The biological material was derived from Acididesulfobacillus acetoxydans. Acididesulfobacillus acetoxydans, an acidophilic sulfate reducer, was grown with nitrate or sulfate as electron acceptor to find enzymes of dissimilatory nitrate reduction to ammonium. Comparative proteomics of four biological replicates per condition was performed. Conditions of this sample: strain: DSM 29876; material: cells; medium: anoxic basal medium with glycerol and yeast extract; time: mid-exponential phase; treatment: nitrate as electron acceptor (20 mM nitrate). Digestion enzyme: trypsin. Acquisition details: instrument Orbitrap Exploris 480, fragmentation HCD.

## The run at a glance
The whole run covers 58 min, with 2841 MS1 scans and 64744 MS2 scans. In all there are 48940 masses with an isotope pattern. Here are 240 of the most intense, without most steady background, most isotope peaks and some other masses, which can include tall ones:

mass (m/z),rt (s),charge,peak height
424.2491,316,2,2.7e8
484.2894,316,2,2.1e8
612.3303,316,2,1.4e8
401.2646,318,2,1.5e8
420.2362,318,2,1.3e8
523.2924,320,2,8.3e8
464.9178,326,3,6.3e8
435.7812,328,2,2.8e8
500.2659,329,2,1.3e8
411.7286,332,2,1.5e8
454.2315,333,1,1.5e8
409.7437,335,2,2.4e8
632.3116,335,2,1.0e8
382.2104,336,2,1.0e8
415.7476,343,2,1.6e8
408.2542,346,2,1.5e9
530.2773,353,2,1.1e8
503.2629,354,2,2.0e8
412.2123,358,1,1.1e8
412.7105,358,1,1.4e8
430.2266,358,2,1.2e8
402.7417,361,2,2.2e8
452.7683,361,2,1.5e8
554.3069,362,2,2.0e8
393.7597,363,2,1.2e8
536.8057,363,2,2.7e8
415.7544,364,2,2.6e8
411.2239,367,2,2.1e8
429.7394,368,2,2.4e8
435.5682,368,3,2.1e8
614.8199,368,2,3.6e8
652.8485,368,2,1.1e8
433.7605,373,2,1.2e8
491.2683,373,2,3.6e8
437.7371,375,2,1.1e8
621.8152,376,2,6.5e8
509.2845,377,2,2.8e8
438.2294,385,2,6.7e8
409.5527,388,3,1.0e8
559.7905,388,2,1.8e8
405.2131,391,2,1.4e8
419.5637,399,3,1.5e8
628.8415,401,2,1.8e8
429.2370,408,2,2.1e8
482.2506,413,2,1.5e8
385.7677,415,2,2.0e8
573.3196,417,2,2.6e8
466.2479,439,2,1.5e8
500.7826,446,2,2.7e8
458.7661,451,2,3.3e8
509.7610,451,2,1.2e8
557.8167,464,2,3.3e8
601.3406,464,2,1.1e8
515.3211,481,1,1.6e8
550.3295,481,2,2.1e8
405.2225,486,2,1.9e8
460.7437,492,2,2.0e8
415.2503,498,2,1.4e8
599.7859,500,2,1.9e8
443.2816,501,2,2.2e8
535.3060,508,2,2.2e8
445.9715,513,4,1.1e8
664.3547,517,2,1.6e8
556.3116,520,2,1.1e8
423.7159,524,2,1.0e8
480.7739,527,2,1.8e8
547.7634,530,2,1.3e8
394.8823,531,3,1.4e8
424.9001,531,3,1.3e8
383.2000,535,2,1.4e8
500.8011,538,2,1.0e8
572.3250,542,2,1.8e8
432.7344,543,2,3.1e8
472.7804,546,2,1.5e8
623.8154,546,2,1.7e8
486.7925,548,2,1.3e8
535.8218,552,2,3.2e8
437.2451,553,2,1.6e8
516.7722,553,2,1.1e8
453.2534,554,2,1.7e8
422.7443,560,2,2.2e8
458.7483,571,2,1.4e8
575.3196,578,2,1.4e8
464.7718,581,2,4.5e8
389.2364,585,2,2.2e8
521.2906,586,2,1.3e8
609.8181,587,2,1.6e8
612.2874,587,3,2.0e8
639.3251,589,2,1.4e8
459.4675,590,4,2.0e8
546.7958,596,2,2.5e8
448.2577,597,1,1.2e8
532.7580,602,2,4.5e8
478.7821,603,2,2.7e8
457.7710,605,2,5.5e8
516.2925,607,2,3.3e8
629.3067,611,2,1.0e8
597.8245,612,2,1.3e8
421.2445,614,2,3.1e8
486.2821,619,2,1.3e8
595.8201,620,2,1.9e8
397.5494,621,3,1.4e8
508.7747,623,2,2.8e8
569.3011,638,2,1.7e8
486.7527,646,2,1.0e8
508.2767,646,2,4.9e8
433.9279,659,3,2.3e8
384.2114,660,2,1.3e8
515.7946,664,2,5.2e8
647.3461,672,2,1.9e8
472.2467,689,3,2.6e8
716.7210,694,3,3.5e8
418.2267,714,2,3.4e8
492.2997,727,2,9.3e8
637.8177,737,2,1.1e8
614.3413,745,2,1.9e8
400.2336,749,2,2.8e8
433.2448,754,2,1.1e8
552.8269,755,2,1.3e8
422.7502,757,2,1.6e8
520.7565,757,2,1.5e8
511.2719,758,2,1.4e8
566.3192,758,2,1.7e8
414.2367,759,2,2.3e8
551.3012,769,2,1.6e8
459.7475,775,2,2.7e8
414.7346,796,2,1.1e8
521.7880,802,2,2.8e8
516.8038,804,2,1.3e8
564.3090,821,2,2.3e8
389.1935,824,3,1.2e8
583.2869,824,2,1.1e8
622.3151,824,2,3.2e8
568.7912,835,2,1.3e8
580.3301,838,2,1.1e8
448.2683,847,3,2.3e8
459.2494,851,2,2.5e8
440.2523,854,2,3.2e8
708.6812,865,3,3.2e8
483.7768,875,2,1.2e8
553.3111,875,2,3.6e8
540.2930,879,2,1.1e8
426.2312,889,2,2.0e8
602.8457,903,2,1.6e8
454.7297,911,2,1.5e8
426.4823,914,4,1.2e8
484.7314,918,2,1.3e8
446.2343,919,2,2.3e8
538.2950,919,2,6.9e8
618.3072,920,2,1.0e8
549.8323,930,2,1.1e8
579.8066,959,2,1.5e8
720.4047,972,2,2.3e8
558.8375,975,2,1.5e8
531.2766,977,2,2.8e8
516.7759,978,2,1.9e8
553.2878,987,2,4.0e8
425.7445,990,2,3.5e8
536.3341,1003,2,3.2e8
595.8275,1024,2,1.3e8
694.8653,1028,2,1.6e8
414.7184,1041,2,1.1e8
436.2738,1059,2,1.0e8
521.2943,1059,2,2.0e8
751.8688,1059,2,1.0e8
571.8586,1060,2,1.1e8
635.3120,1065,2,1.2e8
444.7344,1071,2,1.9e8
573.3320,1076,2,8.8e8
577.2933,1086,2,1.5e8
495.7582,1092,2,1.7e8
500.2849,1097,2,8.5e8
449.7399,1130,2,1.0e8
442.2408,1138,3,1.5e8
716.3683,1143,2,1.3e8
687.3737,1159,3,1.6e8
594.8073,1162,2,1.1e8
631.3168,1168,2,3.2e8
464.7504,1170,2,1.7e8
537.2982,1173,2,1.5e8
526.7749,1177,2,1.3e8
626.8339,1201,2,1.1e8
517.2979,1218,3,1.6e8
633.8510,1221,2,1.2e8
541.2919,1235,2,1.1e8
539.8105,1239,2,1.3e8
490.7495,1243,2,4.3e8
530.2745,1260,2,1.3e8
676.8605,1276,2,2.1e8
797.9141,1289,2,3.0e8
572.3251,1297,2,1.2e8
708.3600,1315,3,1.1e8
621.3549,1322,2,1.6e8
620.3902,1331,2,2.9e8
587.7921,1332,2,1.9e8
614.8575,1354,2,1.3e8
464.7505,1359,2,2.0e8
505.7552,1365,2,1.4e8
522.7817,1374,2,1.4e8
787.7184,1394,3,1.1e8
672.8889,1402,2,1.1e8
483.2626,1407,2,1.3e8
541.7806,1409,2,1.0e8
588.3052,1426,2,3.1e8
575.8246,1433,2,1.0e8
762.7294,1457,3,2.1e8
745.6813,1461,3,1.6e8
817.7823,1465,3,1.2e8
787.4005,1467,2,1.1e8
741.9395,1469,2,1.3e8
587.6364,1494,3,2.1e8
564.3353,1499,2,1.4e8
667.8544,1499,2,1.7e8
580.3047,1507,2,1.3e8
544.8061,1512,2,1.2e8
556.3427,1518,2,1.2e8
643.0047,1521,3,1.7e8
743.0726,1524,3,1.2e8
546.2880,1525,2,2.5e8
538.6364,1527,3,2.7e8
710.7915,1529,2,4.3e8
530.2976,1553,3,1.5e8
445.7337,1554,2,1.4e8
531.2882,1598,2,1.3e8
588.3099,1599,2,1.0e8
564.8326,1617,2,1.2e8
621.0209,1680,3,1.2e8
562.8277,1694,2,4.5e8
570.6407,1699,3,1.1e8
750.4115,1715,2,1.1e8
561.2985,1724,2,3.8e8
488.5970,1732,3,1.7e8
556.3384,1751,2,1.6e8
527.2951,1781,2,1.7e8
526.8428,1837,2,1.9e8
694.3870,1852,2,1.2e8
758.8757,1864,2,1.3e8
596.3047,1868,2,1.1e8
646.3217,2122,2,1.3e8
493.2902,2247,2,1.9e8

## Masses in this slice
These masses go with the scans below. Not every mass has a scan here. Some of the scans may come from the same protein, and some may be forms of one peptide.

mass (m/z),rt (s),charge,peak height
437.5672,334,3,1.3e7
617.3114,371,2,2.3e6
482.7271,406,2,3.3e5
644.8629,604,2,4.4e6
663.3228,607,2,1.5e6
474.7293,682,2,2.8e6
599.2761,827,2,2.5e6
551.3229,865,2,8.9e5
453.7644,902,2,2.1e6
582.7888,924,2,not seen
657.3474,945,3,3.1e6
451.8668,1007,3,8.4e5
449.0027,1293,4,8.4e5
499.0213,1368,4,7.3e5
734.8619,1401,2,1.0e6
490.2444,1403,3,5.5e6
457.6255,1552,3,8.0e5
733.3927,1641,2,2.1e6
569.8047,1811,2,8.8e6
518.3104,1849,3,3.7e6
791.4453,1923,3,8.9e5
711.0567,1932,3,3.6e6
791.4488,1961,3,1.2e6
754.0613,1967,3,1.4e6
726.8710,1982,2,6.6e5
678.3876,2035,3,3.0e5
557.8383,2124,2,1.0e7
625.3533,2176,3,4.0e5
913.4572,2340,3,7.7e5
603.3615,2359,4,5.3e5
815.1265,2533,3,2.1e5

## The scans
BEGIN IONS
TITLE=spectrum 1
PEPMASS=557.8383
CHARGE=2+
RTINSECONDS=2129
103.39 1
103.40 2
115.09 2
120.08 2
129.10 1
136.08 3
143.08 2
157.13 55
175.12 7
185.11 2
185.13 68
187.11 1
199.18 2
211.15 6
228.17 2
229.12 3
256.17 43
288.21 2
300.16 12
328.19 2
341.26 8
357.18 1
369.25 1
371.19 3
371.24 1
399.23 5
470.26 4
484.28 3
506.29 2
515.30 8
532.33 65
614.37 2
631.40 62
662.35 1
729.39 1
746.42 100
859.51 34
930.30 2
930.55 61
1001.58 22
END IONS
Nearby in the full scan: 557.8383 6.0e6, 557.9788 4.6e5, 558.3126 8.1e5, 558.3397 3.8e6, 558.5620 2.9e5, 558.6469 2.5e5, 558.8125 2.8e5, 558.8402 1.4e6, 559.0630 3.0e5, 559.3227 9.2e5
Annotated peaks: 175.12: y1; 288.21: y2; 532.33: y4; 631.40: y5; 746.42: y6; 859.51: y7; 930.55: y8; 1001.58: y9; 185.13: b2; 256.17: b3; 369.25: b4; 484.28: b5; 515.30: y4-NH3; 614.37: y5-NH3; 729.39: y6-NH3; 157.13: a2; 228.17: a3; 341.26: a4; 115.09: int AA-CO; 143.08: int AA; 229.12: int ID; 300.16: int AID; 328.19: int IDV; 371.19: int AAID; 399.23: int AIDV; 120.08: imm F
Peptide call: LAAIDVPFLR
Assignment confidence: 0.99
Not ruled out: none
Protein: HD/PDEase domain protein (DEACI_0302, A0A8S0XAC0)

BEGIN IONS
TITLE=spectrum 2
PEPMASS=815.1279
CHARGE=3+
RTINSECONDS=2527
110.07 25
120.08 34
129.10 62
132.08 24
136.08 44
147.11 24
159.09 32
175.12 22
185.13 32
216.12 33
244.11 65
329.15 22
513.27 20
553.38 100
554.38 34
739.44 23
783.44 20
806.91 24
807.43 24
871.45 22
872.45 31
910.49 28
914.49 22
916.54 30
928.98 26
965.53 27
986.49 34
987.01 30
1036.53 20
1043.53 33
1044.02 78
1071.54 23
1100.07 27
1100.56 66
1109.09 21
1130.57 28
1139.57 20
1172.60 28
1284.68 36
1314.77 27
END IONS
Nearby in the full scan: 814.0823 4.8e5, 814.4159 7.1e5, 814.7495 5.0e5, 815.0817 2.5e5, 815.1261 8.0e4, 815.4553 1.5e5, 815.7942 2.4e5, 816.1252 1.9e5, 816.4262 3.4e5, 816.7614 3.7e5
Annotated peaks: 147.11: y1; 553.38: y5; 916.54: y8; 185.13: b2; 513.27: b6; 739.44: b8; 129.10: y1-H2O; 329.15: int AAAD; 136.08: imm Y
Peptide call: IAAADALLIATPEYNYSIPPVLK
Assignment confidence: 0.90
Not ruled out: none
Protein: NAD(P)H:quinone oxidoreductase (DEACI_0812, A0A8S0W9Q2)

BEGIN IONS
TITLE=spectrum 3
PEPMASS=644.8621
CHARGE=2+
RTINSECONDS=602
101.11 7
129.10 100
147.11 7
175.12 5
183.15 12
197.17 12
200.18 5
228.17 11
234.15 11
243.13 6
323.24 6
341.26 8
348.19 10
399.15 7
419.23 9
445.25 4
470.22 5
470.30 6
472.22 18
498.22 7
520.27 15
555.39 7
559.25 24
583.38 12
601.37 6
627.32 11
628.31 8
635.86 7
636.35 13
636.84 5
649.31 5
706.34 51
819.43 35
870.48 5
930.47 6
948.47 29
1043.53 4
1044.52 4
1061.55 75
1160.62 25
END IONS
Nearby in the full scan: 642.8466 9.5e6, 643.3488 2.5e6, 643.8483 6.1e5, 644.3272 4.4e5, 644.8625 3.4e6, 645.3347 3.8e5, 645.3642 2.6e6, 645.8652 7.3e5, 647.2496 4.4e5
Annotated peaks: 147.11: y1; 234.15: y2; 348.19: y3; 419.23: y4; 520.27: y5; 706.34: y7; 819.43: y8; 948.47: y9; 1061.55: y10; 1160.62: y11; 228.17: b2; 341.26: b3; 470.30: b4; 583.38: b5; 129.10: y1-H2O; 1044.52: y10-NH3; 323.24: b3-H2O; 101.11: a1; 200.18: a2; 555.39: a5; 635.86: precursor-H2O(2+); 636.35: precursor-NH3(2+); 243.13: int LE
Peptide call: KVLEIGETANSK
Assignment confidence: 0.99
Not ruled out: none
Protein: 4Fe-4S ferredoxin-type iron-sulfur binding domain profile (DEACI_0620, A0A8S0WLE8)

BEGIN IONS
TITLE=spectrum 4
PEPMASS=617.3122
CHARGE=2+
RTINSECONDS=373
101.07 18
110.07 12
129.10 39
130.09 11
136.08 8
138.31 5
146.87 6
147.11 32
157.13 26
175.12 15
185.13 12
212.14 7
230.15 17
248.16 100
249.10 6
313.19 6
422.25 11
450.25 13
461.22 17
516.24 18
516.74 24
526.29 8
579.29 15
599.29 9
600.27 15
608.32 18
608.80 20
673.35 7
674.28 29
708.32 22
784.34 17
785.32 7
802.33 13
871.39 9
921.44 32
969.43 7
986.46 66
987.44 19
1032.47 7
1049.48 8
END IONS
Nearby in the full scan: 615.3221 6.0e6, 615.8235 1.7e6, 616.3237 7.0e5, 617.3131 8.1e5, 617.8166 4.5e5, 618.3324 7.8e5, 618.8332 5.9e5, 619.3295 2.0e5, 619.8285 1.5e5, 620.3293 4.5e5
Annotated peaks: nothing assigned
Peptide call: none found

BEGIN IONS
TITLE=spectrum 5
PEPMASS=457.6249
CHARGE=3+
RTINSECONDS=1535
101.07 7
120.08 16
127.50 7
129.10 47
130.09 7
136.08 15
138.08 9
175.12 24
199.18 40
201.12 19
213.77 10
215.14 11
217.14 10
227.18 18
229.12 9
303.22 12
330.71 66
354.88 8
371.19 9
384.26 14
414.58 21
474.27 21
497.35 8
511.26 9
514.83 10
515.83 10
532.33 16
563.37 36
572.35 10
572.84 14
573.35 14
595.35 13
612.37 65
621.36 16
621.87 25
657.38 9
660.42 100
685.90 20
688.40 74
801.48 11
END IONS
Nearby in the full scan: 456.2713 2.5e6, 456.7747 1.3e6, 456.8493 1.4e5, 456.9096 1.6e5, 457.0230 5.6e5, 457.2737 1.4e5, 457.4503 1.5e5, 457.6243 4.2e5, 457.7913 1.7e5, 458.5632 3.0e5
Annotated peaks: 303.22: y2; 563.37: y4; 660.42: y5; 330.71: y5(2+); 384.26: b4; 497.35: b5; 612.37: b6; 129.10: y1-H2O; 130.09: y1-NH3; 595.35: b6-NH3; 120.08: imm F
Peptide call: KLAAIDVPFLRK
Assignment confidence: 0.99
Not ruled out: none
Protein: HD/PDEase domain protein (DEACI_0302, A0A8S0XAC0)

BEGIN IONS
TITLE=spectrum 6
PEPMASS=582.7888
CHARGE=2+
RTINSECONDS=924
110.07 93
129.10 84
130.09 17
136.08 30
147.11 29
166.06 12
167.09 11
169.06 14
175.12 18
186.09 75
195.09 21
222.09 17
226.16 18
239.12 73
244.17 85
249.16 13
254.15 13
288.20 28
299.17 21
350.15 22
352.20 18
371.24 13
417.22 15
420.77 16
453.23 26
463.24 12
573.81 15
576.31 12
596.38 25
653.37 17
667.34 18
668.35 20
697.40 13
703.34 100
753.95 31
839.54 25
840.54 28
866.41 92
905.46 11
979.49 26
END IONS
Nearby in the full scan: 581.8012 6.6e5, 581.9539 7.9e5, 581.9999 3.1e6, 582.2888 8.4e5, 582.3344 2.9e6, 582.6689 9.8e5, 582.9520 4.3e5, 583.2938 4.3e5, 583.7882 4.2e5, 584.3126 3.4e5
Annotated peaks: 175.12: y1; 288.20: y2; 703.34: y6; 866.41: y7; 979.49: y8; 186.09: b2; 299.17: b3; 169.06: b2-NH3; 136.08: imm Y
Peptide call: ANLYGENDIR
Assignment confidence: 0.99
Not ruled out: none
Protein: Methyltransferase domain protein (DEACI_1612, A0A8S0W7N2)

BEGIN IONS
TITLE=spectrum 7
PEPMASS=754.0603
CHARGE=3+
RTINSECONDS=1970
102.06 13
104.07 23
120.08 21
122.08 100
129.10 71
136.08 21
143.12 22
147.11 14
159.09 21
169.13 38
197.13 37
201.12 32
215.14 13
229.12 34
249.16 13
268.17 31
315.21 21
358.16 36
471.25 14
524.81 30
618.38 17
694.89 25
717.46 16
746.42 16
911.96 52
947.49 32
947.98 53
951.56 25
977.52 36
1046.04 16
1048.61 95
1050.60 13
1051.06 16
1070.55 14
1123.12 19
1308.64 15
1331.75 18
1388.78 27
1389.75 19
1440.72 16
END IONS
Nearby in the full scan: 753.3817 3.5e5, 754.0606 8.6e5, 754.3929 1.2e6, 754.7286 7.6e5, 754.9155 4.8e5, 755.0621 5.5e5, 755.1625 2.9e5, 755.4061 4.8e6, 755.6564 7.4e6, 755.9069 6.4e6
Annotated peaks: 147.11: y1; 315.21: y3; 1440.72: y13; 911.96: y17(2+); 947.49: y18(2+); 268.17: b3; 129.10: y1-H2O; 201.12: y2-NH3; 249.16: y5-H2O(2+); 143.12: a2; 120.08: imm F; 136.08: imm Y
Peptide call: GIPVAPADVPVYNPAFDVTPAK plus a sodium ion in place of a proton (+21.982 Da), site not determined
Assignment confidence: 0.40
Not ruled out: none of these - 0.60
Protein: Methylthioribose-1-phosphate isomerase (mtnA, A0A8S0X6P2), if the peptide is right

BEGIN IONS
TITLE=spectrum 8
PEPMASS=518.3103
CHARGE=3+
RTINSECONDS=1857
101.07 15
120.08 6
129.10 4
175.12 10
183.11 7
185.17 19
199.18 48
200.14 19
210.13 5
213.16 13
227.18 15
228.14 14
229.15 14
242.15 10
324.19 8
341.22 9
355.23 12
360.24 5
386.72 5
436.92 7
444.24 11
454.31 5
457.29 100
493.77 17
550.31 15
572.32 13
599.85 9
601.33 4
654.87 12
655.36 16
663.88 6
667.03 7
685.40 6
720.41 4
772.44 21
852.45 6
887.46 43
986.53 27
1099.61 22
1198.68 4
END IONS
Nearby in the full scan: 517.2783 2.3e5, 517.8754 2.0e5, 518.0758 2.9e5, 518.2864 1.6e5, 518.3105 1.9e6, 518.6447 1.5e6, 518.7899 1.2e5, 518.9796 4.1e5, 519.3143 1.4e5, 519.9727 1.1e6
Annotated peaks: 175.12: y1; 360.24: y3; 457.29: y4; 229.15: y4(2+); 572.32: y5; 685.40: y6; 772.44: y7; 386.72: y7(2+); 887.46: y8; 444.24: y8(2+); 986.53: y9; 493.77: y9(2+); 1099.61: y10; 550.31: y10(2+); 1198.68: y11; 599.85: y11(2+); 663.88: y12(2+); 720.41: y13(2+); 227.18: b2; 355.23: b3; 454.31: b4; 654.87: y12-H2O(2+); 655.36: y12-NH3(2+); 199.18: a2; 185.17: int VL-CO; 200.14: int QV-CO; 213.16: int VL; 228.14: int QV; 242.15: int LQ; 341.22: int LQV; 101.07: imm Q
Peptide call: LLQVLVDSLDPGKR
Assignment confidence: 0.99
Not ruled out: none
Protein: NAD(P)H:quinone oxidoreductase (DEACI_0812, A0A8S0W9Q2)

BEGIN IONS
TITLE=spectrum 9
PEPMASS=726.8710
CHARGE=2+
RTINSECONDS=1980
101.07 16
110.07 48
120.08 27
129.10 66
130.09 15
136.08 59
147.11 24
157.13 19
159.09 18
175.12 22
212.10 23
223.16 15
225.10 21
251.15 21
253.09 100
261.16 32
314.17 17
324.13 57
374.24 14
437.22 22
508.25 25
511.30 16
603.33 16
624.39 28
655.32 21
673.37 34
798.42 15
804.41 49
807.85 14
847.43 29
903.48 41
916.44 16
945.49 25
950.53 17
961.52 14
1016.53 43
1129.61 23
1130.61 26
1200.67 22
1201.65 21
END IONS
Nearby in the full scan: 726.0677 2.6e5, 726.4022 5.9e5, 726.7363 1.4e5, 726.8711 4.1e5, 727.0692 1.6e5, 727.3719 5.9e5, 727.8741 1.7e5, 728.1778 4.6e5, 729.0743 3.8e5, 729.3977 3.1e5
Annotated peaks: 147.11: y1; 261.16: y2; 374.24: y3; 798.42: y6; 945.49: y7; 1016.53: y8; 1129.61: y9; 1200.67: y10; 253.09: b2; 324.13: b3; 437.22: b4; 508.25: b5; 655.32: b6; 916.44: b8; 129.10: y1-H2O; 130.09: y1-NH3; 225.10: a2; 110.07: imm H; 120.08: imm F; 136.08: imm Y
Peptide call: DHALAFFNYLNK
Assignment confidence: 0.99
Not ruled out: none
Protein: Ferritin (DEACI_0081, A0A8S0W638)
Probably co-isolated: HIFILPNNPNIVMAAEQVR [z=3] - 175.12: y1; 251.15: b2; 511.30: b4; 624.39: b5; 673.37: y6; 804.41: y7; 903.48: y8; 1130.61: y10

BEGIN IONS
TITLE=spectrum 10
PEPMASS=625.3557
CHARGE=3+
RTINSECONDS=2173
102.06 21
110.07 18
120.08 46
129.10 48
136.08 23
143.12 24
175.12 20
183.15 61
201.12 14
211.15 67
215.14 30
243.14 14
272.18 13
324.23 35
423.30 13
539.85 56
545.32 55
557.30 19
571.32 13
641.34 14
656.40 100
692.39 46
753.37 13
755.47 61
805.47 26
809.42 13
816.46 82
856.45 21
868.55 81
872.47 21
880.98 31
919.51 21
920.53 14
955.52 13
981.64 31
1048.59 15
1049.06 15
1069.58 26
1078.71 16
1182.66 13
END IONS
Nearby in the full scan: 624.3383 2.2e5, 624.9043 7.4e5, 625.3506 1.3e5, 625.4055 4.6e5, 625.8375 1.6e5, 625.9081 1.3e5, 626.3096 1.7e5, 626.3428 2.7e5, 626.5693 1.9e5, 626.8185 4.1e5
Annotated peaks: 175.12: y1; 545.32: y4; 692.39: y5; 805.47: y6; 919.51: y7; 816.46: y14(2+); 880.98: y15(2+); 243.14: b2; 856.45: b8; 955.52: b9; 1069.58: b10; 1182.66: b11; 872.47: y15-NH3(2+); 215.14: a2; 102.06: imm E; 120.08: imm F
Peptide call: LESTRPTAVNLFWALR
Assignment confidence: 0.99
Not ruled out: none
Protein: Methylthioribose-1-phosphate isomerase (mtnA, A0A8S0X6P2)
Probably co-isolated: GIPLIVPIGLEK [z=2] - 656.40: y6; 755.47: y7; 868.55: y8; 981.64: y9

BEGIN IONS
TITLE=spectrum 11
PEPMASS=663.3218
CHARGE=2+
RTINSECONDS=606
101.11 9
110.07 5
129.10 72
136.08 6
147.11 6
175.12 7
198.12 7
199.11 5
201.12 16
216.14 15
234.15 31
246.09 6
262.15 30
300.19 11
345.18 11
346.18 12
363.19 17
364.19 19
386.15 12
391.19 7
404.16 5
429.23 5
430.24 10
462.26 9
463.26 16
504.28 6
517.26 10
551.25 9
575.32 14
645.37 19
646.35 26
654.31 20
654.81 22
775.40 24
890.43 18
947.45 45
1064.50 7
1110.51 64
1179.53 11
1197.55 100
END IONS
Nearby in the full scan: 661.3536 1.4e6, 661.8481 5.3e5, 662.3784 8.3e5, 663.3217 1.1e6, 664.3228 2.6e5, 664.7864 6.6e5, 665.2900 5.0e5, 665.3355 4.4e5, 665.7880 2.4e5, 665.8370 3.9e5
Annotated peaks: 175.12: y1; 262.15: y2; 391.19: y3; 504.28: y4; 575.32: y5; 646.35: y6; 775.40: y7; 890.43: y8; 947.45: y9; 1110.51: y10; 1197.55: y11; 216.14: b2; 551.25: b5; 1064.50: b10; 1179.53: y11-H2O; 198.12: b2-H2O; 199.11: b2-NH3; 101.11: a1; 654.31: precursor-H2O(2+); 654.81: precursor-NH3(2+); 136.08: imm Y
Peptide call: KSYGDEAALESR
Assignment confidence: 0.99
Not ruled out: none
Protein: Histidinol dehydrogenase (hisD, A0A8S0X6C4)

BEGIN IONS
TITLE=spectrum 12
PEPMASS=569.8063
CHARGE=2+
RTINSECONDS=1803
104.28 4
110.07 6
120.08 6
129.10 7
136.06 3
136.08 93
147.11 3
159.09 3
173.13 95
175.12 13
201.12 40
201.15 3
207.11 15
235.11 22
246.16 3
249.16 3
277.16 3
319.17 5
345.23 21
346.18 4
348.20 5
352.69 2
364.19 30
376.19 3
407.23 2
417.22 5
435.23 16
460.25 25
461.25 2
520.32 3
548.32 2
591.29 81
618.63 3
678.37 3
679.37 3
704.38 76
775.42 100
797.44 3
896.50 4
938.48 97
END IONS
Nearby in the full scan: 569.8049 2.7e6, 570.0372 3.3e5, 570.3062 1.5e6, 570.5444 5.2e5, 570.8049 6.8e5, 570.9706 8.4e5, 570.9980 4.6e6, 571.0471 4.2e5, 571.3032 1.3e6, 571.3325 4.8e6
Annotated peaks: 175.12: y1; 246.16: y2; 345.23: y3; 460.25: y4; 591.29: y5; 704.38: y6; 352.69: y6(2+); 775.42: y7; 938.48: y8; 201.12: b2; 364.19: b3; 435.23: b4; 346.18: b3-H2O; 417.22: b4-H2O; 173.13: a2; 407.23: a4; 207.11: int YA-CO; 235.11: int YA; 249.16: int LY-CO; 277.16: int LY; 348.20: int LYA; 136.08: imm Y
Peptide call: SLYAIMDVAR
Assignment confidence: 0.99
Not ruled out: none
Protein: Ferritin (DEACI_0081, A0A8S0W638)

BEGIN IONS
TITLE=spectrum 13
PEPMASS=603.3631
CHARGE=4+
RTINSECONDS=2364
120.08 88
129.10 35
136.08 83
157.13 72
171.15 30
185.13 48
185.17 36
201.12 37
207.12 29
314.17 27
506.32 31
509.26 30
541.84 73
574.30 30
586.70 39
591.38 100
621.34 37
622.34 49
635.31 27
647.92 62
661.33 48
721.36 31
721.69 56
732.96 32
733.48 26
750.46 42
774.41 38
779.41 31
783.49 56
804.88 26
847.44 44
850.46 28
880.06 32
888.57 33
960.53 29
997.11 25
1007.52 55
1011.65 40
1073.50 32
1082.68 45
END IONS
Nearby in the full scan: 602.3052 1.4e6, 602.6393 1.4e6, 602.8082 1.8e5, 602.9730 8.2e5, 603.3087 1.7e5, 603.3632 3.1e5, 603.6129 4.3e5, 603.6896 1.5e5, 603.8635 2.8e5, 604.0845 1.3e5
Annotated peaks: 506.32: y9(2+); 1082.68: y10; 541.84: y10(2+); 591.38: y11(2+); 647.92: y12(2+); 888.57: y17(2+); 185.13: b2; 635.31: b6; 129.10: y1-H2O; 880.06: y17-NH3(2+); 157.13: a2; 136.08: imm Y
Peptide call: ALYATDPLTGLIVAGALIRPEKK
Assignment confidence: 0.90
Not ruled out: none
Protein: HD/PDEase domain protein (DEACI_0302, A0A8S0XAC0)

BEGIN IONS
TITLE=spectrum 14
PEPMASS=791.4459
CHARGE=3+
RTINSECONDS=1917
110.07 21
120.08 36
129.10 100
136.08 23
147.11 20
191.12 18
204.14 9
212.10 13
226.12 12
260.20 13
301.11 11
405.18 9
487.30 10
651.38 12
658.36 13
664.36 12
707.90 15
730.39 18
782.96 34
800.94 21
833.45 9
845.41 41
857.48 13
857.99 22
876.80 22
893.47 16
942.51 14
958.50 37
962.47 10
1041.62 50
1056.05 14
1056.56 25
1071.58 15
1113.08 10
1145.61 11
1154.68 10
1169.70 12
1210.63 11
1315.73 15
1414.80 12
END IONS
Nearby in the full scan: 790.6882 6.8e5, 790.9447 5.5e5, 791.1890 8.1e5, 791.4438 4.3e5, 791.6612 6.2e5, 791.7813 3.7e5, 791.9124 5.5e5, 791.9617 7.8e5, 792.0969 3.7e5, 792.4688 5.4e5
Annotated peaks: 487.30: y4; 730.39: y6; 845.41: y7; 958.50: y8; 1071.58: y9; 1154.68: b11; 651.38: b12(2+); 120.08: imm F
Peptide call: LKLVKEDSAGLFIIDNELAQR
Assignment confidence: 0.90
Not ruled out: none
Protein: Ferritin (DEACI_0081, A0A8S0W638)

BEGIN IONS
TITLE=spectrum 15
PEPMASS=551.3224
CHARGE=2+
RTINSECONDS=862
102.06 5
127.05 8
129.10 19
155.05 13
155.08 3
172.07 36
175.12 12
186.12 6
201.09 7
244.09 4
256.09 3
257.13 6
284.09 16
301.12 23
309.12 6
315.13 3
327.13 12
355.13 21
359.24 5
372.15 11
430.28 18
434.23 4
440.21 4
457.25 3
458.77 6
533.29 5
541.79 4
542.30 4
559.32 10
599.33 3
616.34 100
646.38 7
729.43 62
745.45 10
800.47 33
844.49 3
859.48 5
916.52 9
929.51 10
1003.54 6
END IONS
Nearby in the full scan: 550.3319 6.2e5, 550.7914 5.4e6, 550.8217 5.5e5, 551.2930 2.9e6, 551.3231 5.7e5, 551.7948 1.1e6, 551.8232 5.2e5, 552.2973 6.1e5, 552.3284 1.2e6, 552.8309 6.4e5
Annotated peaks: 434.23: y4; 533.29: y5; 646.38: y6; 745.45: y7; 257.13: b3; 129.10: y1-H2O; 542.30: precursor-NH3(2+); 102.06: imm E
Peptide call: AANVVLVGTEK at M+1
Assignment confidence: 0.85
Not ruled out: none of these - 0.15
Protein: BMC domain protein (DEACI_1965, A0A8S0W7Z0)
Probably co-isolated: GNEALGEAAIR [z=2] - 172.07: b2; 175.12: y1; 301.12: b3; 359.24: y3; 372.15: b4; 430.28: y4; 559.32: y5; 616.34: y6; 729.43: y7; 800.47: y8; 929.51: y9

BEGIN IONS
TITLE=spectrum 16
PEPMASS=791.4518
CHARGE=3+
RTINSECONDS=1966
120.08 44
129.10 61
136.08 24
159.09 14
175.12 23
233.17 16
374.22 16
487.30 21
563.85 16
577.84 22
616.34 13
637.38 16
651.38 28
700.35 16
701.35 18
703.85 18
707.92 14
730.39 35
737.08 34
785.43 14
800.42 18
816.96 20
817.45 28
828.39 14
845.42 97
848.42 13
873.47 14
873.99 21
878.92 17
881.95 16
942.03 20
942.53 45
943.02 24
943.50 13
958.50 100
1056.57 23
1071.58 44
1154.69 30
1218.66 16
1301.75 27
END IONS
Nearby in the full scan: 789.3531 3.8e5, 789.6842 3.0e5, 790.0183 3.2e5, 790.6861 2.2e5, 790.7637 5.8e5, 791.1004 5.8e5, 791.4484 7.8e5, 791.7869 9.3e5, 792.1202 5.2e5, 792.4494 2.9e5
Same precursor as scan 14. The peaks in common include scan 14's b11, b12(2+), y4, y6, y7, y8 and y9.
Annotated peaks: 175.12: y1; 374.22: y3; 487.30: y4; 616.34: y5; 730.39: y6; 845.42: y7; 958.50: y8; 1071.58: y9; 1218.66: y10; 1154.69: b11; 577.84: b11(2+); 1301.75: b12; 651.38: b12(2+); 707.92: b13(2+); 828.39: y7-NH3; 120.08: imm F
Peptide call: LKLVKEDSAGLFIIDNELAQR
Assignment confidence: 0.90
Not ruled out: none
Protein: Ferritin (DEACI_0081, A0A8S0W638)

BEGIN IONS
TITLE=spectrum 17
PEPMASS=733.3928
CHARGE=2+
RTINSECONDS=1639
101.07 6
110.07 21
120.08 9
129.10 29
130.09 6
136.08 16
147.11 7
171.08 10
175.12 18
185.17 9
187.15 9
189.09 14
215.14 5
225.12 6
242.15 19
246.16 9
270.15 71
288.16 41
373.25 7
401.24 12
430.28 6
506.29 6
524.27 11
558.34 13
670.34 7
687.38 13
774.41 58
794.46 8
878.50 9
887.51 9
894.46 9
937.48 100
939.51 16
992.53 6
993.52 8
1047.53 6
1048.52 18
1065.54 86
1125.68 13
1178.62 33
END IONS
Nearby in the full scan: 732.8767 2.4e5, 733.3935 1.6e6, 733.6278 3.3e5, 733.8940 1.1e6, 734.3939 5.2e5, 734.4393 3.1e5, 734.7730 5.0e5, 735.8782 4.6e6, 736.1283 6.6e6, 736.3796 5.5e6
Annotated peaks: 175.12: y1; 246.16: y2; 430.28: y4; 558.34: y5; 687.38: y6; 774.41: y7; 937.48: y8; 1065.54: y9; 1178.62: y10; 189.09: b2; 288.16: b3; 401.24: b4; 1047.53: y9-H2O; 524.27: y9-H2O(2+); 171.08: b2-H2O; 270.15: b3-H2O; 373.25: a4; 242.15: int IQ; 101.07: imm Q; 136.08: imm Y
Peptide call: TSVIQYSEQALAR
Assignment confidence: 0.99
Not ruled out: none
Protein: Histidinol dehydrogenase (hisD, A0A8S0X6C4)

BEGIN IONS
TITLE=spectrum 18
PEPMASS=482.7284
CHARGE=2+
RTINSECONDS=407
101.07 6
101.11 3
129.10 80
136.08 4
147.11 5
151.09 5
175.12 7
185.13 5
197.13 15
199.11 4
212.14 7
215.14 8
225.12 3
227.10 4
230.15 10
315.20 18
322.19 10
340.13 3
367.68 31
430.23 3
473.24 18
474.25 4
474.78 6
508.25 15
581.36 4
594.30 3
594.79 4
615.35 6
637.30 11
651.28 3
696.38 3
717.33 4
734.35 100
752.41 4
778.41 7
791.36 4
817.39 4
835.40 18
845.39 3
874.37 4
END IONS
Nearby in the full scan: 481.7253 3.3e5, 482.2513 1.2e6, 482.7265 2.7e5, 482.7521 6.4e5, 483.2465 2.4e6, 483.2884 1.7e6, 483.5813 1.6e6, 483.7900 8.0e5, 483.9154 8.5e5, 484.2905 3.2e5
Annotated peaks: 175.12: y1; 651.28: y5; 835.40: y7; 817.39: y7-H2O
Peptide call: EALAM[Oxidation]EER
Assignment confidence: 0.90
Not ruled out: none
Protein: Methyltransferase domain protein (DEACI_1612, A0A8S0W7N2)

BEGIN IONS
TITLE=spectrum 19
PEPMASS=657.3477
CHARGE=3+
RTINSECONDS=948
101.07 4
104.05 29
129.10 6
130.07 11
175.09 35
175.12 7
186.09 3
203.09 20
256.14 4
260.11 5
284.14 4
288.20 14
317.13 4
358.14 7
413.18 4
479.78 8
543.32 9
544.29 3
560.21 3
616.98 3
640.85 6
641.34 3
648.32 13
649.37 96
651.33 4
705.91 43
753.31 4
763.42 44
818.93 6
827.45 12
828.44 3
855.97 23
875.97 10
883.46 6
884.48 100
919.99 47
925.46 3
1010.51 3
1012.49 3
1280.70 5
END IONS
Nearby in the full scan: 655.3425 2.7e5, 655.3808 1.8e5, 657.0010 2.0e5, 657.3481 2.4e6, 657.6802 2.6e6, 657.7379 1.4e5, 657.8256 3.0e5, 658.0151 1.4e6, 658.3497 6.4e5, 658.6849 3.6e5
Annotated peaks: 175.12: y1; 288.20: y2; 479.78: y8(2+); 649.37: y11(2+); 705.91: y12(2+); 763.42: y13(2+); 827.45: y14(2+); 855.97: y15(2+); 884.48: y16(2+); 919.99: y17(2+); 203.09: b2; 260.11: b3; 317.13: b4; 1012.49: b10; 1280.70: y11-NH3; 640.85: y11-NH3(2+); 818.93: y14-NH3(2+); 875.97: y16-NH3(2+); 175.09: a2; 186.09: int GQ; 358.14: int GGQD; 101.07: imm Q; 104.05: imm M
Peptide call: MAGGQDIPIEERAGKEIR
Assignment confidence: 0.99
Not ruled out: none
Protein: Methylthioribose-1-phosphate isomerase (mtnA, A0A8S0X6P2)

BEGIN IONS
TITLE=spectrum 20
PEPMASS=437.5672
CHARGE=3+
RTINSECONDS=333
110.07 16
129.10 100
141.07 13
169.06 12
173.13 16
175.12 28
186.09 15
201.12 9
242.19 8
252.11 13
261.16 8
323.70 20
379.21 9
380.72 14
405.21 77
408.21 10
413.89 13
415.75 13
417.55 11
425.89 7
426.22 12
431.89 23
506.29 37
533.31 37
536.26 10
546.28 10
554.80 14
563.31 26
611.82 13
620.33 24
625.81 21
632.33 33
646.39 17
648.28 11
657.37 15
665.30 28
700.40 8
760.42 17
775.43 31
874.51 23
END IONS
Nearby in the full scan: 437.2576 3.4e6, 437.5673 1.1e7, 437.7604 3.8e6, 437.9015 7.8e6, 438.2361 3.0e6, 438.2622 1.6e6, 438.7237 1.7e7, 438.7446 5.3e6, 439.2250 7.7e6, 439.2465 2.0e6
Annotated peaks: 175.12: y1; 405.21: y3; 533.31: y4; 646.39: y5; 323.70: y5(2+); 775.43: y6; 874.51: y7; 506.29: y8(2+); 563.31: y9(2+); 620.33: y10(2+); 413.89: y10(3+); 186.09: b2; 536.26: b5; 665.30: b6; 554.80: y9-NH3(2+); 611.82: y10-NH3(2+); 169.06: b2-NH3; 648.28: b6-NH3; 431.89: precursor-NH3(3+); 242.19: int IK; 252.11: int NH; 110.07: imm H
Peptide call: ANNHVEIKTER
Assignment confidence: 0.99
Not ruled out: none
Protein: 4Fe-4S ferredoxin-type iron-sulfur binding domain profile (DEACI_0620, A0A8S0WLE8)

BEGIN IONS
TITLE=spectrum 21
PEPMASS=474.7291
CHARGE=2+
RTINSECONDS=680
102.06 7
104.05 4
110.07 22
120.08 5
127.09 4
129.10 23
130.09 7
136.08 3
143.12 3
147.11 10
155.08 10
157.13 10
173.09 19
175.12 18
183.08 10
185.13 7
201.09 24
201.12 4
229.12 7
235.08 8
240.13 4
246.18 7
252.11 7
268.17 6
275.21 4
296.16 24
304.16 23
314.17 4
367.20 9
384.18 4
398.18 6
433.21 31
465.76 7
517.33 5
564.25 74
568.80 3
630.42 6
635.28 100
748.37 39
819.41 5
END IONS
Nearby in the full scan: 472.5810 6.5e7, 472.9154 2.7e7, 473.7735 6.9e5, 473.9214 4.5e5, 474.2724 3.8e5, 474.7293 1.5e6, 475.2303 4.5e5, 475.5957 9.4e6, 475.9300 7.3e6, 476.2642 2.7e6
Relative to scan 18, this peptide measures about 16.00 Da lighter. Recurring here: scan 18's y1. Shifted by that mass: that scan's y5 to 635.28, y7 to 819.41.
Annotated peaks: 175.12: y1; 304.16: y2; 433.21: y3; 564.25: y4; 635.28: y5; 748.37: y6; 819.41: y7; 201.09: b2; 314.17: b3; 183.08: b2-H2O; 296.16: b3-H2O; 367.20: b4-H2O; 102.06: a1; 173.09: a2; 157.13: int AL-CO; 185.13: int AL; 104.05: imm M
Peptide call: EALAMEER
Assignment confidence: 0.99
Not ruled out: none
Protein: Methyltransferase domain protein (DEACI_1612, A0A8S0W7N2)

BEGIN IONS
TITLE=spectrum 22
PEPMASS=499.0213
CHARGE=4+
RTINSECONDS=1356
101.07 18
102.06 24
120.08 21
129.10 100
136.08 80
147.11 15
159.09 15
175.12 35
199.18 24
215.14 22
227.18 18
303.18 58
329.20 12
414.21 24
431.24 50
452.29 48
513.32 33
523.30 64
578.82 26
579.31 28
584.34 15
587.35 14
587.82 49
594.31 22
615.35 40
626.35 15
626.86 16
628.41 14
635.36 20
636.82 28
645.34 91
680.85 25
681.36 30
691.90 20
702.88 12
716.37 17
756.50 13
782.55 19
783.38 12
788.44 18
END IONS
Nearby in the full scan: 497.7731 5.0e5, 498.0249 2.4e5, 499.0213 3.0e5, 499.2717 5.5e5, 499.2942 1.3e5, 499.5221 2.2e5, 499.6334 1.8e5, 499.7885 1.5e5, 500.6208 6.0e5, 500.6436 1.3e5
Annotated peaks: 175.12: y1; 303.18: y3; 431.24: y4; 788.44: y7; 523.30: y9(2+); 587.82: y10(2+); 645.34: y11(2+); 680.85: y12(2+); 414.21: y4-NH3; 578.82: y10-H2O(2+); 579.31: y10-NH3(2+); 636.82: y11-NH3(2+); 452.29: b4-H2O; 615.35: b5-H2O; 594.31: b10-H2O(2+); 716.37: b12-H2O(2+); 102.06: a1; 215.14: a2; 101.07: imm Q; 120.08: imm F; 136.08: imm Y; 681.36: y12(2+) isotope
Peptide call: EIKVYADETRPFLQGAR
Assignment confidence: 0.99
Not ruled out: none
Protein: Methylthioribose-1-phosphate isomerase (mtnA, A0A8S0X6P2)

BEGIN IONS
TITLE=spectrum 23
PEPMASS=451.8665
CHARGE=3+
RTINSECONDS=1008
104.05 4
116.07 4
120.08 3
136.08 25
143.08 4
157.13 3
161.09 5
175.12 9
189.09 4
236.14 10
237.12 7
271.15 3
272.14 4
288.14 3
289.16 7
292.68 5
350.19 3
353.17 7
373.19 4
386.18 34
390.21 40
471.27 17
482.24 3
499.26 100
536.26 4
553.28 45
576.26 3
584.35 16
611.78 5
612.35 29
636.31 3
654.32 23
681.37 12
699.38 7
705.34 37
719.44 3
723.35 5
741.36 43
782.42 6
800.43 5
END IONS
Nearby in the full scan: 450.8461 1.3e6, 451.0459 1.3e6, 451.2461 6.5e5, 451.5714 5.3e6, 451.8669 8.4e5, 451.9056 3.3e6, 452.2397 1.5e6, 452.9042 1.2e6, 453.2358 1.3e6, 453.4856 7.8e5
Annotated peaks: 175.12: y1; 576.26: y10(2+); 611.78: y11(2+); 104.05: imm M
Peptide call: MAGGQDIPIEER with a calcium ion in place of two protons (+37.947 Da) (unlocalised)
Assignment confidence: 0.35
Not ruled out: none of these - 0.65
Protein: Methylthioribose-1-phosphate isomerase (mtnA, A0A8S0X6P2), if the peptide is right

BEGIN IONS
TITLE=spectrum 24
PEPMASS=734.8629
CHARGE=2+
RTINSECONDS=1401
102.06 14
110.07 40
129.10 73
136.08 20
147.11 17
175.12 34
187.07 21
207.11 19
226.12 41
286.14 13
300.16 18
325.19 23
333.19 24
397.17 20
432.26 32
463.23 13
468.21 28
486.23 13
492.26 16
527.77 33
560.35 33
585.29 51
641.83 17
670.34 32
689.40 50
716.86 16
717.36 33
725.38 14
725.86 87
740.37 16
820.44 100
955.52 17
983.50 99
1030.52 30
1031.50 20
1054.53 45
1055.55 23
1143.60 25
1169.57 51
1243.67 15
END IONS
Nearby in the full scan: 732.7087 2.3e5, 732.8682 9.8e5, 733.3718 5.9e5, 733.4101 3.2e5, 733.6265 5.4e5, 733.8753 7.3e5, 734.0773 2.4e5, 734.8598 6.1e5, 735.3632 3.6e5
Annotated peaks: 175.12: y1; 333.19: y3; 432.26: y4; 560.35: y5; 689.40: y6; 820.44: y7; 983.50: y8; 492.26: y8(2+); 1054.53: y9; 527.77: y9(2+); 1169.57: y10; 585.29: y10(2+); 641.83: y11(2+); 670.34: y12(2+); 187.07: b2; 300.16: b3; 486.23: b5; 397.17: b4-H2O; 468.21: b5-H2O; 102.06: a1; 725.86: precursor-H2O(2+); 286.14: int GLD; 136.08: imm Y
Peptide call: EGLDAYMEKVSAR
Assignment confidence: 0.99
Not ruled out: none
Protein: Methylthioribose-1-phosphate isomerase (mtnA, A0A8S0X6P2)

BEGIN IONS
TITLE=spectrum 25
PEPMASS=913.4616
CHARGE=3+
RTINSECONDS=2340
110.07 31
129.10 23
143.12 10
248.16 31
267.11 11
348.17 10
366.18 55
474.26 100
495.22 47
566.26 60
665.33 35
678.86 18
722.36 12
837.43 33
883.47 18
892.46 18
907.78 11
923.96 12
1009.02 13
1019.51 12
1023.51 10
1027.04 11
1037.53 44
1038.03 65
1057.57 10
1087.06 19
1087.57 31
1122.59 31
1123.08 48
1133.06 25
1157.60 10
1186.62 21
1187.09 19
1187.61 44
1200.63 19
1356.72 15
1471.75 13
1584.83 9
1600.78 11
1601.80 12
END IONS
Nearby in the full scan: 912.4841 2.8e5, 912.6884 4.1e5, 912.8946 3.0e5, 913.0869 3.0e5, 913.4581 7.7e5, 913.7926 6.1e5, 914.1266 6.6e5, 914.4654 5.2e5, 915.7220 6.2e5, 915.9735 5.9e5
Annotated peaks: 248.16: y2; 474.26: y4; 1057.57: y9; 1186.62: y10; 1356.72: y12; 678.86: y12(2+); 1471.75: y13; 1584.83: y14; 923.96: y16(2+); 1009.02: y18(2+); 1037.53: y19(2+); 1087.06: y20(2+); 1122.59: y21(2+); 1187.09: y22(2+); 366.18: b3; 495.22: b4; 566.26: b5; 665.33: b6; 722.36: b7; 892.46: b9; 1023.51: b10; 1133.06: b21(2+); 129.10: y1-H2O; 348.17: b3-H2O; 907.78: precursor-NH3(3+); 267.11: int HE; 110.07: imm H; 1038.03: y19(2+) isotope; 1087.57: y20(2+) isotope
Peptide call: DLHEAVGGIMMLDGIEALRQDPETK
Assignment confidence: 0.99
Not ruled out: none
Protein: Protein FdrA (DEACI_1599, A0A8S0XB95)

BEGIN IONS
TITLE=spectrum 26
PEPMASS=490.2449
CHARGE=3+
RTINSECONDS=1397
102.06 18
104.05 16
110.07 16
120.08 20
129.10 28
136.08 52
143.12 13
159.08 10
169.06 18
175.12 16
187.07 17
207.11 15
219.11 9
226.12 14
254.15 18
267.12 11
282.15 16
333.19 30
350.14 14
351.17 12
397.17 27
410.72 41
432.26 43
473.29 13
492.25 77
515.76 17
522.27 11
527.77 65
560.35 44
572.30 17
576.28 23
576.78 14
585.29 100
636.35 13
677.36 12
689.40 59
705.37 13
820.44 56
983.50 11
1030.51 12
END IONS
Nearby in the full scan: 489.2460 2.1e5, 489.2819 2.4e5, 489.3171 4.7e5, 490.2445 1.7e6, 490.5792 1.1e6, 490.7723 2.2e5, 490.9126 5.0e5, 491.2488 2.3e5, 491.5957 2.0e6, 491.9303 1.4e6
The same neutral mass as scan 24, at another charge and at about the same time. The peaks in common include scan 24's y4, y5, y6, y7, y8, y8(2+), y9(2+) and y10(2+).
Annotated peaks: 175.12: y1; 333.19: y3; 432.26: y4; 560.35: y5; 689.40: y6; 820.44: y7; 410.72: y7(2+); 983.50: y8; 492.25: y8(2+); 527.77: y9(2+); 585.29: y10(2+); 187.07: b2; 576.28: y10-H2O(2+); 576.78: y10-NH3(2+); 169.06: b2-H2O; 282.15: b3-H2O; 397.17: b4-H2O; 102.06: a1; 159.08: a2; 350.14: int DAY; 104.05: imm M; 136.08: imm Y
Peptide call: EGLDAYMEKVSAR
Assignment confidence: 0.99
Not ruled out: none
Protein: Methylthioribose-1-phosphate isomerase (mtnA, A0A8S0X6P2)

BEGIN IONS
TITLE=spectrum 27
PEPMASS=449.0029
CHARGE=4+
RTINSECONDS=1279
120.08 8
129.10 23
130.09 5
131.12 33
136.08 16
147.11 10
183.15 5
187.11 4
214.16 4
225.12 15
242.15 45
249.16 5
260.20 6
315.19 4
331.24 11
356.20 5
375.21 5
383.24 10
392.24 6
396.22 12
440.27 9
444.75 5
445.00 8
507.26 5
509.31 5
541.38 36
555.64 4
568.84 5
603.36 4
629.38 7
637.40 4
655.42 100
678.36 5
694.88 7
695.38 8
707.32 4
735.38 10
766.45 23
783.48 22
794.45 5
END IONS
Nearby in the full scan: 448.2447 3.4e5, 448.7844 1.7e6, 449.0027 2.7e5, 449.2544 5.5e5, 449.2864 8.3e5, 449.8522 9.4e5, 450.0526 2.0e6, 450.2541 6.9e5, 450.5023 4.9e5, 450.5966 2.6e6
Annotated peaks: 147.11: y1; 694.88: y11(2+); 555.64: y13(3+); 129.10: y1-H2O; 130.09: y1-NH3; 444.75: precursor-NH3(4+); 136.08: imm Y; 445.00: precursor-NH3(4+) isotope; 695.38: y11(2+) isotope
Peptide call: KYLNELREEIKETK
Assignment confidence: 0.60
Not ruled out: none of these - 0.40
Protein: Transcriptional regulator, AbrB (DEACI_2905, A0A8S0XCE1), if the peptide is right

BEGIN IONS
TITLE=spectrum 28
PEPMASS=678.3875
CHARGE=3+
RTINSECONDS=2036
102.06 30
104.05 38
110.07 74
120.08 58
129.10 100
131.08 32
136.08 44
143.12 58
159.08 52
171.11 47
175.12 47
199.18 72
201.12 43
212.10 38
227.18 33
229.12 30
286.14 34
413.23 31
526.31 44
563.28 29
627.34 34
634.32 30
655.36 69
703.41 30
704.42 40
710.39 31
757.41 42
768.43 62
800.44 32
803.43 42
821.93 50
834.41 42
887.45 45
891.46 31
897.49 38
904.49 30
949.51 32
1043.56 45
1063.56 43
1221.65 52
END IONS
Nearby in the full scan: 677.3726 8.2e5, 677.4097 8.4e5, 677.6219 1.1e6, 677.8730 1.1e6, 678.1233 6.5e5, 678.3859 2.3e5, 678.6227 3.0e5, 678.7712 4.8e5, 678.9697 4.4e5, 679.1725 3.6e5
Annotated peaks: 710.39: y5; 1221.65: y10; 227.18: b2; 129.10: y1-H2O; 199.18: a2; 102.06: imm E; 136.08: imm Y
Peptide call: ILDQTKLPVESVYLWTK
Assignment confidence: 0.60
Not ruled out: none of these - 0.40
Protein: Methylthioribose-1-phosphate isomerase (mtnA, A0A8S0X6P2), if the peptide is right

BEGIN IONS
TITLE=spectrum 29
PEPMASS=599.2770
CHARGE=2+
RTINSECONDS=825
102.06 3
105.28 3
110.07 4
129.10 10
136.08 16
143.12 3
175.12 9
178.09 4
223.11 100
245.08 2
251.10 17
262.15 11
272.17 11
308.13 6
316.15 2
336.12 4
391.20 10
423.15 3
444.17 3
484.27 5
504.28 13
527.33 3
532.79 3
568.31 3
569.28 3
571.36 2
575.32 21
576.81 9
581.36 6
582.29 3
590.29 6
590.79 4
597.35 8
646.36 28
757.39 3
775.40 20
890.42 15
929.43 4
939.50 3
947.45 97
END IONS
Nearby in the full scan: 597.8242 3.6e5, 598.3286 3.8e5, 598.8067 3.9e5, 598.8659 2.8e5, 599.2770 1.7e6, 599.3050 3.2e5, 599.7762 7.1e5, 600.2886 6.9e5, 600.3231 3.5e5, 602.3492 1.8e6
Against scan 11, this peptide measures about 128.09 Da lighter. Recurring here: scan 11's y2, y3, y4, y5, y6, y7, y8 and y9. Moved by the same mass: that scan's b5 to 423.15 (b4 here).
Annotated peaks: 175.12: y1; 262.15: y2; 391.20: y3; 504.28: y4; 575.32: y5; 646.36: y6; 775.40: y7; 890.42: y8; 947.45: y9; 251.10: b2; 308.13: b3; 423.15: b4; 757.39: y7-H2O; 929.43: y9-H2O; 223.11: a2; 245.08: int DE; 336.12: int YGD; 102.06: imm E; 136.08: imm Y
Peptide call: SYGDEAALESR
Assignment confidence: 0.99
Not ruled out: none
Protein: Histidinol dehydrogenase (hisD, A0A8S0X6C4)

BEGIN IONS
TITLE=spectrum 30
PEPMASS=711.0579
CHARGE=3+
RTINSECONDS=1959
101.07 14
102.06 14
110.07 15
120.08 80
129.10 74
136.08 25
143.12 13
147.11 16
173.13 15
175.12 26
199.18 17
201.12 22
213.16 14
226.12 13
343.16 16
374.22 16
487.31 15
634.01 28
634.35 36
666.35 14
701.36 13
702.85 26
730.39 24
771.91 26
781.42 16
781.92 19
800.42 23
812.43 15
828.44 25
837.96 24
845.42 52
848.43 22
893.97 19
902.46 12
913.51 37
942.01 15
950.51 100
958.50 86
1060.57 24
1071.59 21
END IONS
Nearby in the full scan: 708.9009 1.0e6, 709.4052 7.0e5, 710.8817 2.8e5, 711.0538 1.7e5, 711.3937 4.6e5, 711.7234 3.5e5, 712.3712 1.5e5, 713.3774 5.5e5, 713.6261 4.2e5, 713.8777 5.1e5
Compared with scan 14, the neutral mass is about 241.16 Da lighter. Recurring here: that scan's y4, y6, y7, y8 and y9. Moved by the same mass: that scan's b11 to 913.51 (b9 here).
Annotated peaks: 175.12: y1; 374.22: y3; 487.31: y4; 730.39: y6; 845.42: y7; 958.50: y8; 1071.59: y9; 213.16: b2; 800.42: b8; 913.51: b9; 1060.57: b10; 343.16: int IDN; 101.07: imm Q; 102.06: imm E; 120.08: imm F
Peptide call: LVKEDSAGLFIIDNELAQR
Assignment confidence: 0.99
Not ruled out: none
Protein: Ferritin (DEACI_0081, A0A8S0W638)

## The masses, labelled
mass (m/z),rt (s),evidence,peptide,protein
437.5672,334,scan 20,ANNHVEIKTER,4Fe-4S ferredoxin-type iron-sulfur binding domain profile (A0A8S0WLE8)
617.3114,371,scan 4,unassigned,-
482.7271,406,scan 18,EALAM[Oxidation]EER,Methyltransferase domain protein (A0A8S0W7N2)
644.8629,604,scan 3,KVLEIGETANSK,4Fe-4S ferredoxin-type iron-sulfur binding domain profile (A0A8S0WLE8)
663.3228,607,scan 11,KSYGDEAALESR,hisD
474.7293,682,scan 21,EALAMEER,Methyltransferase domain protein (A0A8S0W7N2)
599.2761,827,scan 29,SYGDEAALESR,hisD
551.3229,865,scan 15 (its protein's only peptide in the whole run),AANVVLVGTEK at M+1,BMC domain protein (A0A8S0W7Z0) (rests on one peptide)
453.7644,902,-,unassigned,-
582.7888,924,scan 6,ANLYGENDIR,Methyltransferase domain protein (A0A8S0W7N2)
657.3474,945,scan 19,MAGGQDIPIEERAGKEIR,mtnA
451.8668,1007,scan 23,MAGGQDIPIEER with a calcium ion in place of two protons (+37.947 Da); the site is not settled (only a guess),"mtnA, if the peptide is right"
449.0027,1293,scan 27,KYLNELREEIKETK (uncertain),"Transcriptional regulator, AbrB (A0A8S0XCE1), if the peptide is right"
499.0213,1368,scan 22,EIKVYADETRPFLQGAR,mtnA
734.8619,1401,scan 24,EGLDAYMEKVSAR,mtnA
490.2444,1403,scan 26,EGLDAYMEKVSAR,mtnA
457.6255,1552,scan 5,KLAAIDVPFLRK,HD/PDEase domain protein (A0A8S0XAC0)
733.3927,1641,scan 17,TSVIQYSEQALAR,hisD
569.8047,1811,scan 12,SLYAIMDVAR,Ferritin (A0A8S0W638)
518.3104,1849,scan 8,LLQVLVDSLDPGKR,NAD(P)H:quinone oxidoreductase (A0A8S0W9Q2)
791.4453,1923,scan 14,LKLVKEDSAGLFIIDNELAQR,Ferritin (A0A8S0W638)
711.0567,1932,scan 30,LVKEDSAGLFIIDNELAQR,Ferritin (A0A8S0W638)
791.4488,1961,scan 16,LKLVKEDSAGLFIIDNELAQR,Ferritin (A0A8S0W638)
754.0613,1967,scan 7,"GIPVAPADVPVYNPAFDVTPAK and a sodium ion in place of a proton (+21.982 Da), position not fixed by the fragments (only a guess)","mtnA, if the peptide is right"
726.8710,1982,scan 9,DHALAFFNYLNK,Ferritin (A0A8S0W638)
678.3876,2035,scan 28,ILDQTKLPVESVYLWTK (uncertain),"mtnA, if the peptide is right"
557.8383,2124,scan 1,LAAIDVPFLR,HD/PDEase domain protein (A0A8S0XAC0)
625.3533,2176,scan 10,LESTRPTAVNLFWALR,mtnA
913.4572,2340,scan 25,DLHEAVGGIMMLDGIEALRQDPETK,Protein FdrA (A0A8S0XB95)
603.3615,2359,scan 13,ALYATDPLTGLIVAGALIRPEKK,HD/PDEase domain protein (A0A8S0XAC0)
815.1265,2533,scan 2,IAAADALLIATPEYNYSIPPVLK,NAD(P)H:quinone oxidoreductase (A0A8S0W9Q2)

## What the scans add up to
- Scans 1, 5 and 13: 3 peptides of HD/PDEase domain protein (DEACI_0302, A0A8S0XAC0). These scans cover residues 105-138 of its 184 residues.
- Scans 2 and 8: 2 peptides of NAD(P)H:quinone oxidoreductase (DEACI_0812, A0A8S0W9Q2). These scans cover residues 68-90 and 172-185 of its 188 residues.
- Scans 3 and 20: 2 peptides of 4Fe-4S ferredoxin-type iron-sulfur binding domain profile (DEACI_0620, A0A8S0WLE8). These scans cover residues 2-12 and 26-37 of its 74 residues.
- Scans 6, 18 and 21: 2 peptides of Methyltransferase domain protein (DEACI_1612, A0A8S0W7N2). These scans cover residues 168-177 and 202-209 of its 229 residues.
- Scans 9, 12, 14, 16 and 30: 4 peptides of Ferritin (DEACI_0081, A0A8S0W638). These scans cover residues 52-63, 100-109 and 141-161 of its 175 residues.
- Scans 10, 19, 22, 24 and 26: 4 peptides of Methylthioribose-1-phosphate isomerase (mtnA, A0A8S0X6P2). These scans cover residues 69-97, 181-197 and 276-293 of its 346 residues. Scans 7, 23 and 28 may belong here too.
- Scans 11, 17 and 29: 3 peptides of Histidinol dehydrogenase (hisD, A0A8S0X6C4). These scans cover residues 17-28 and 387-399 of its 463 residues.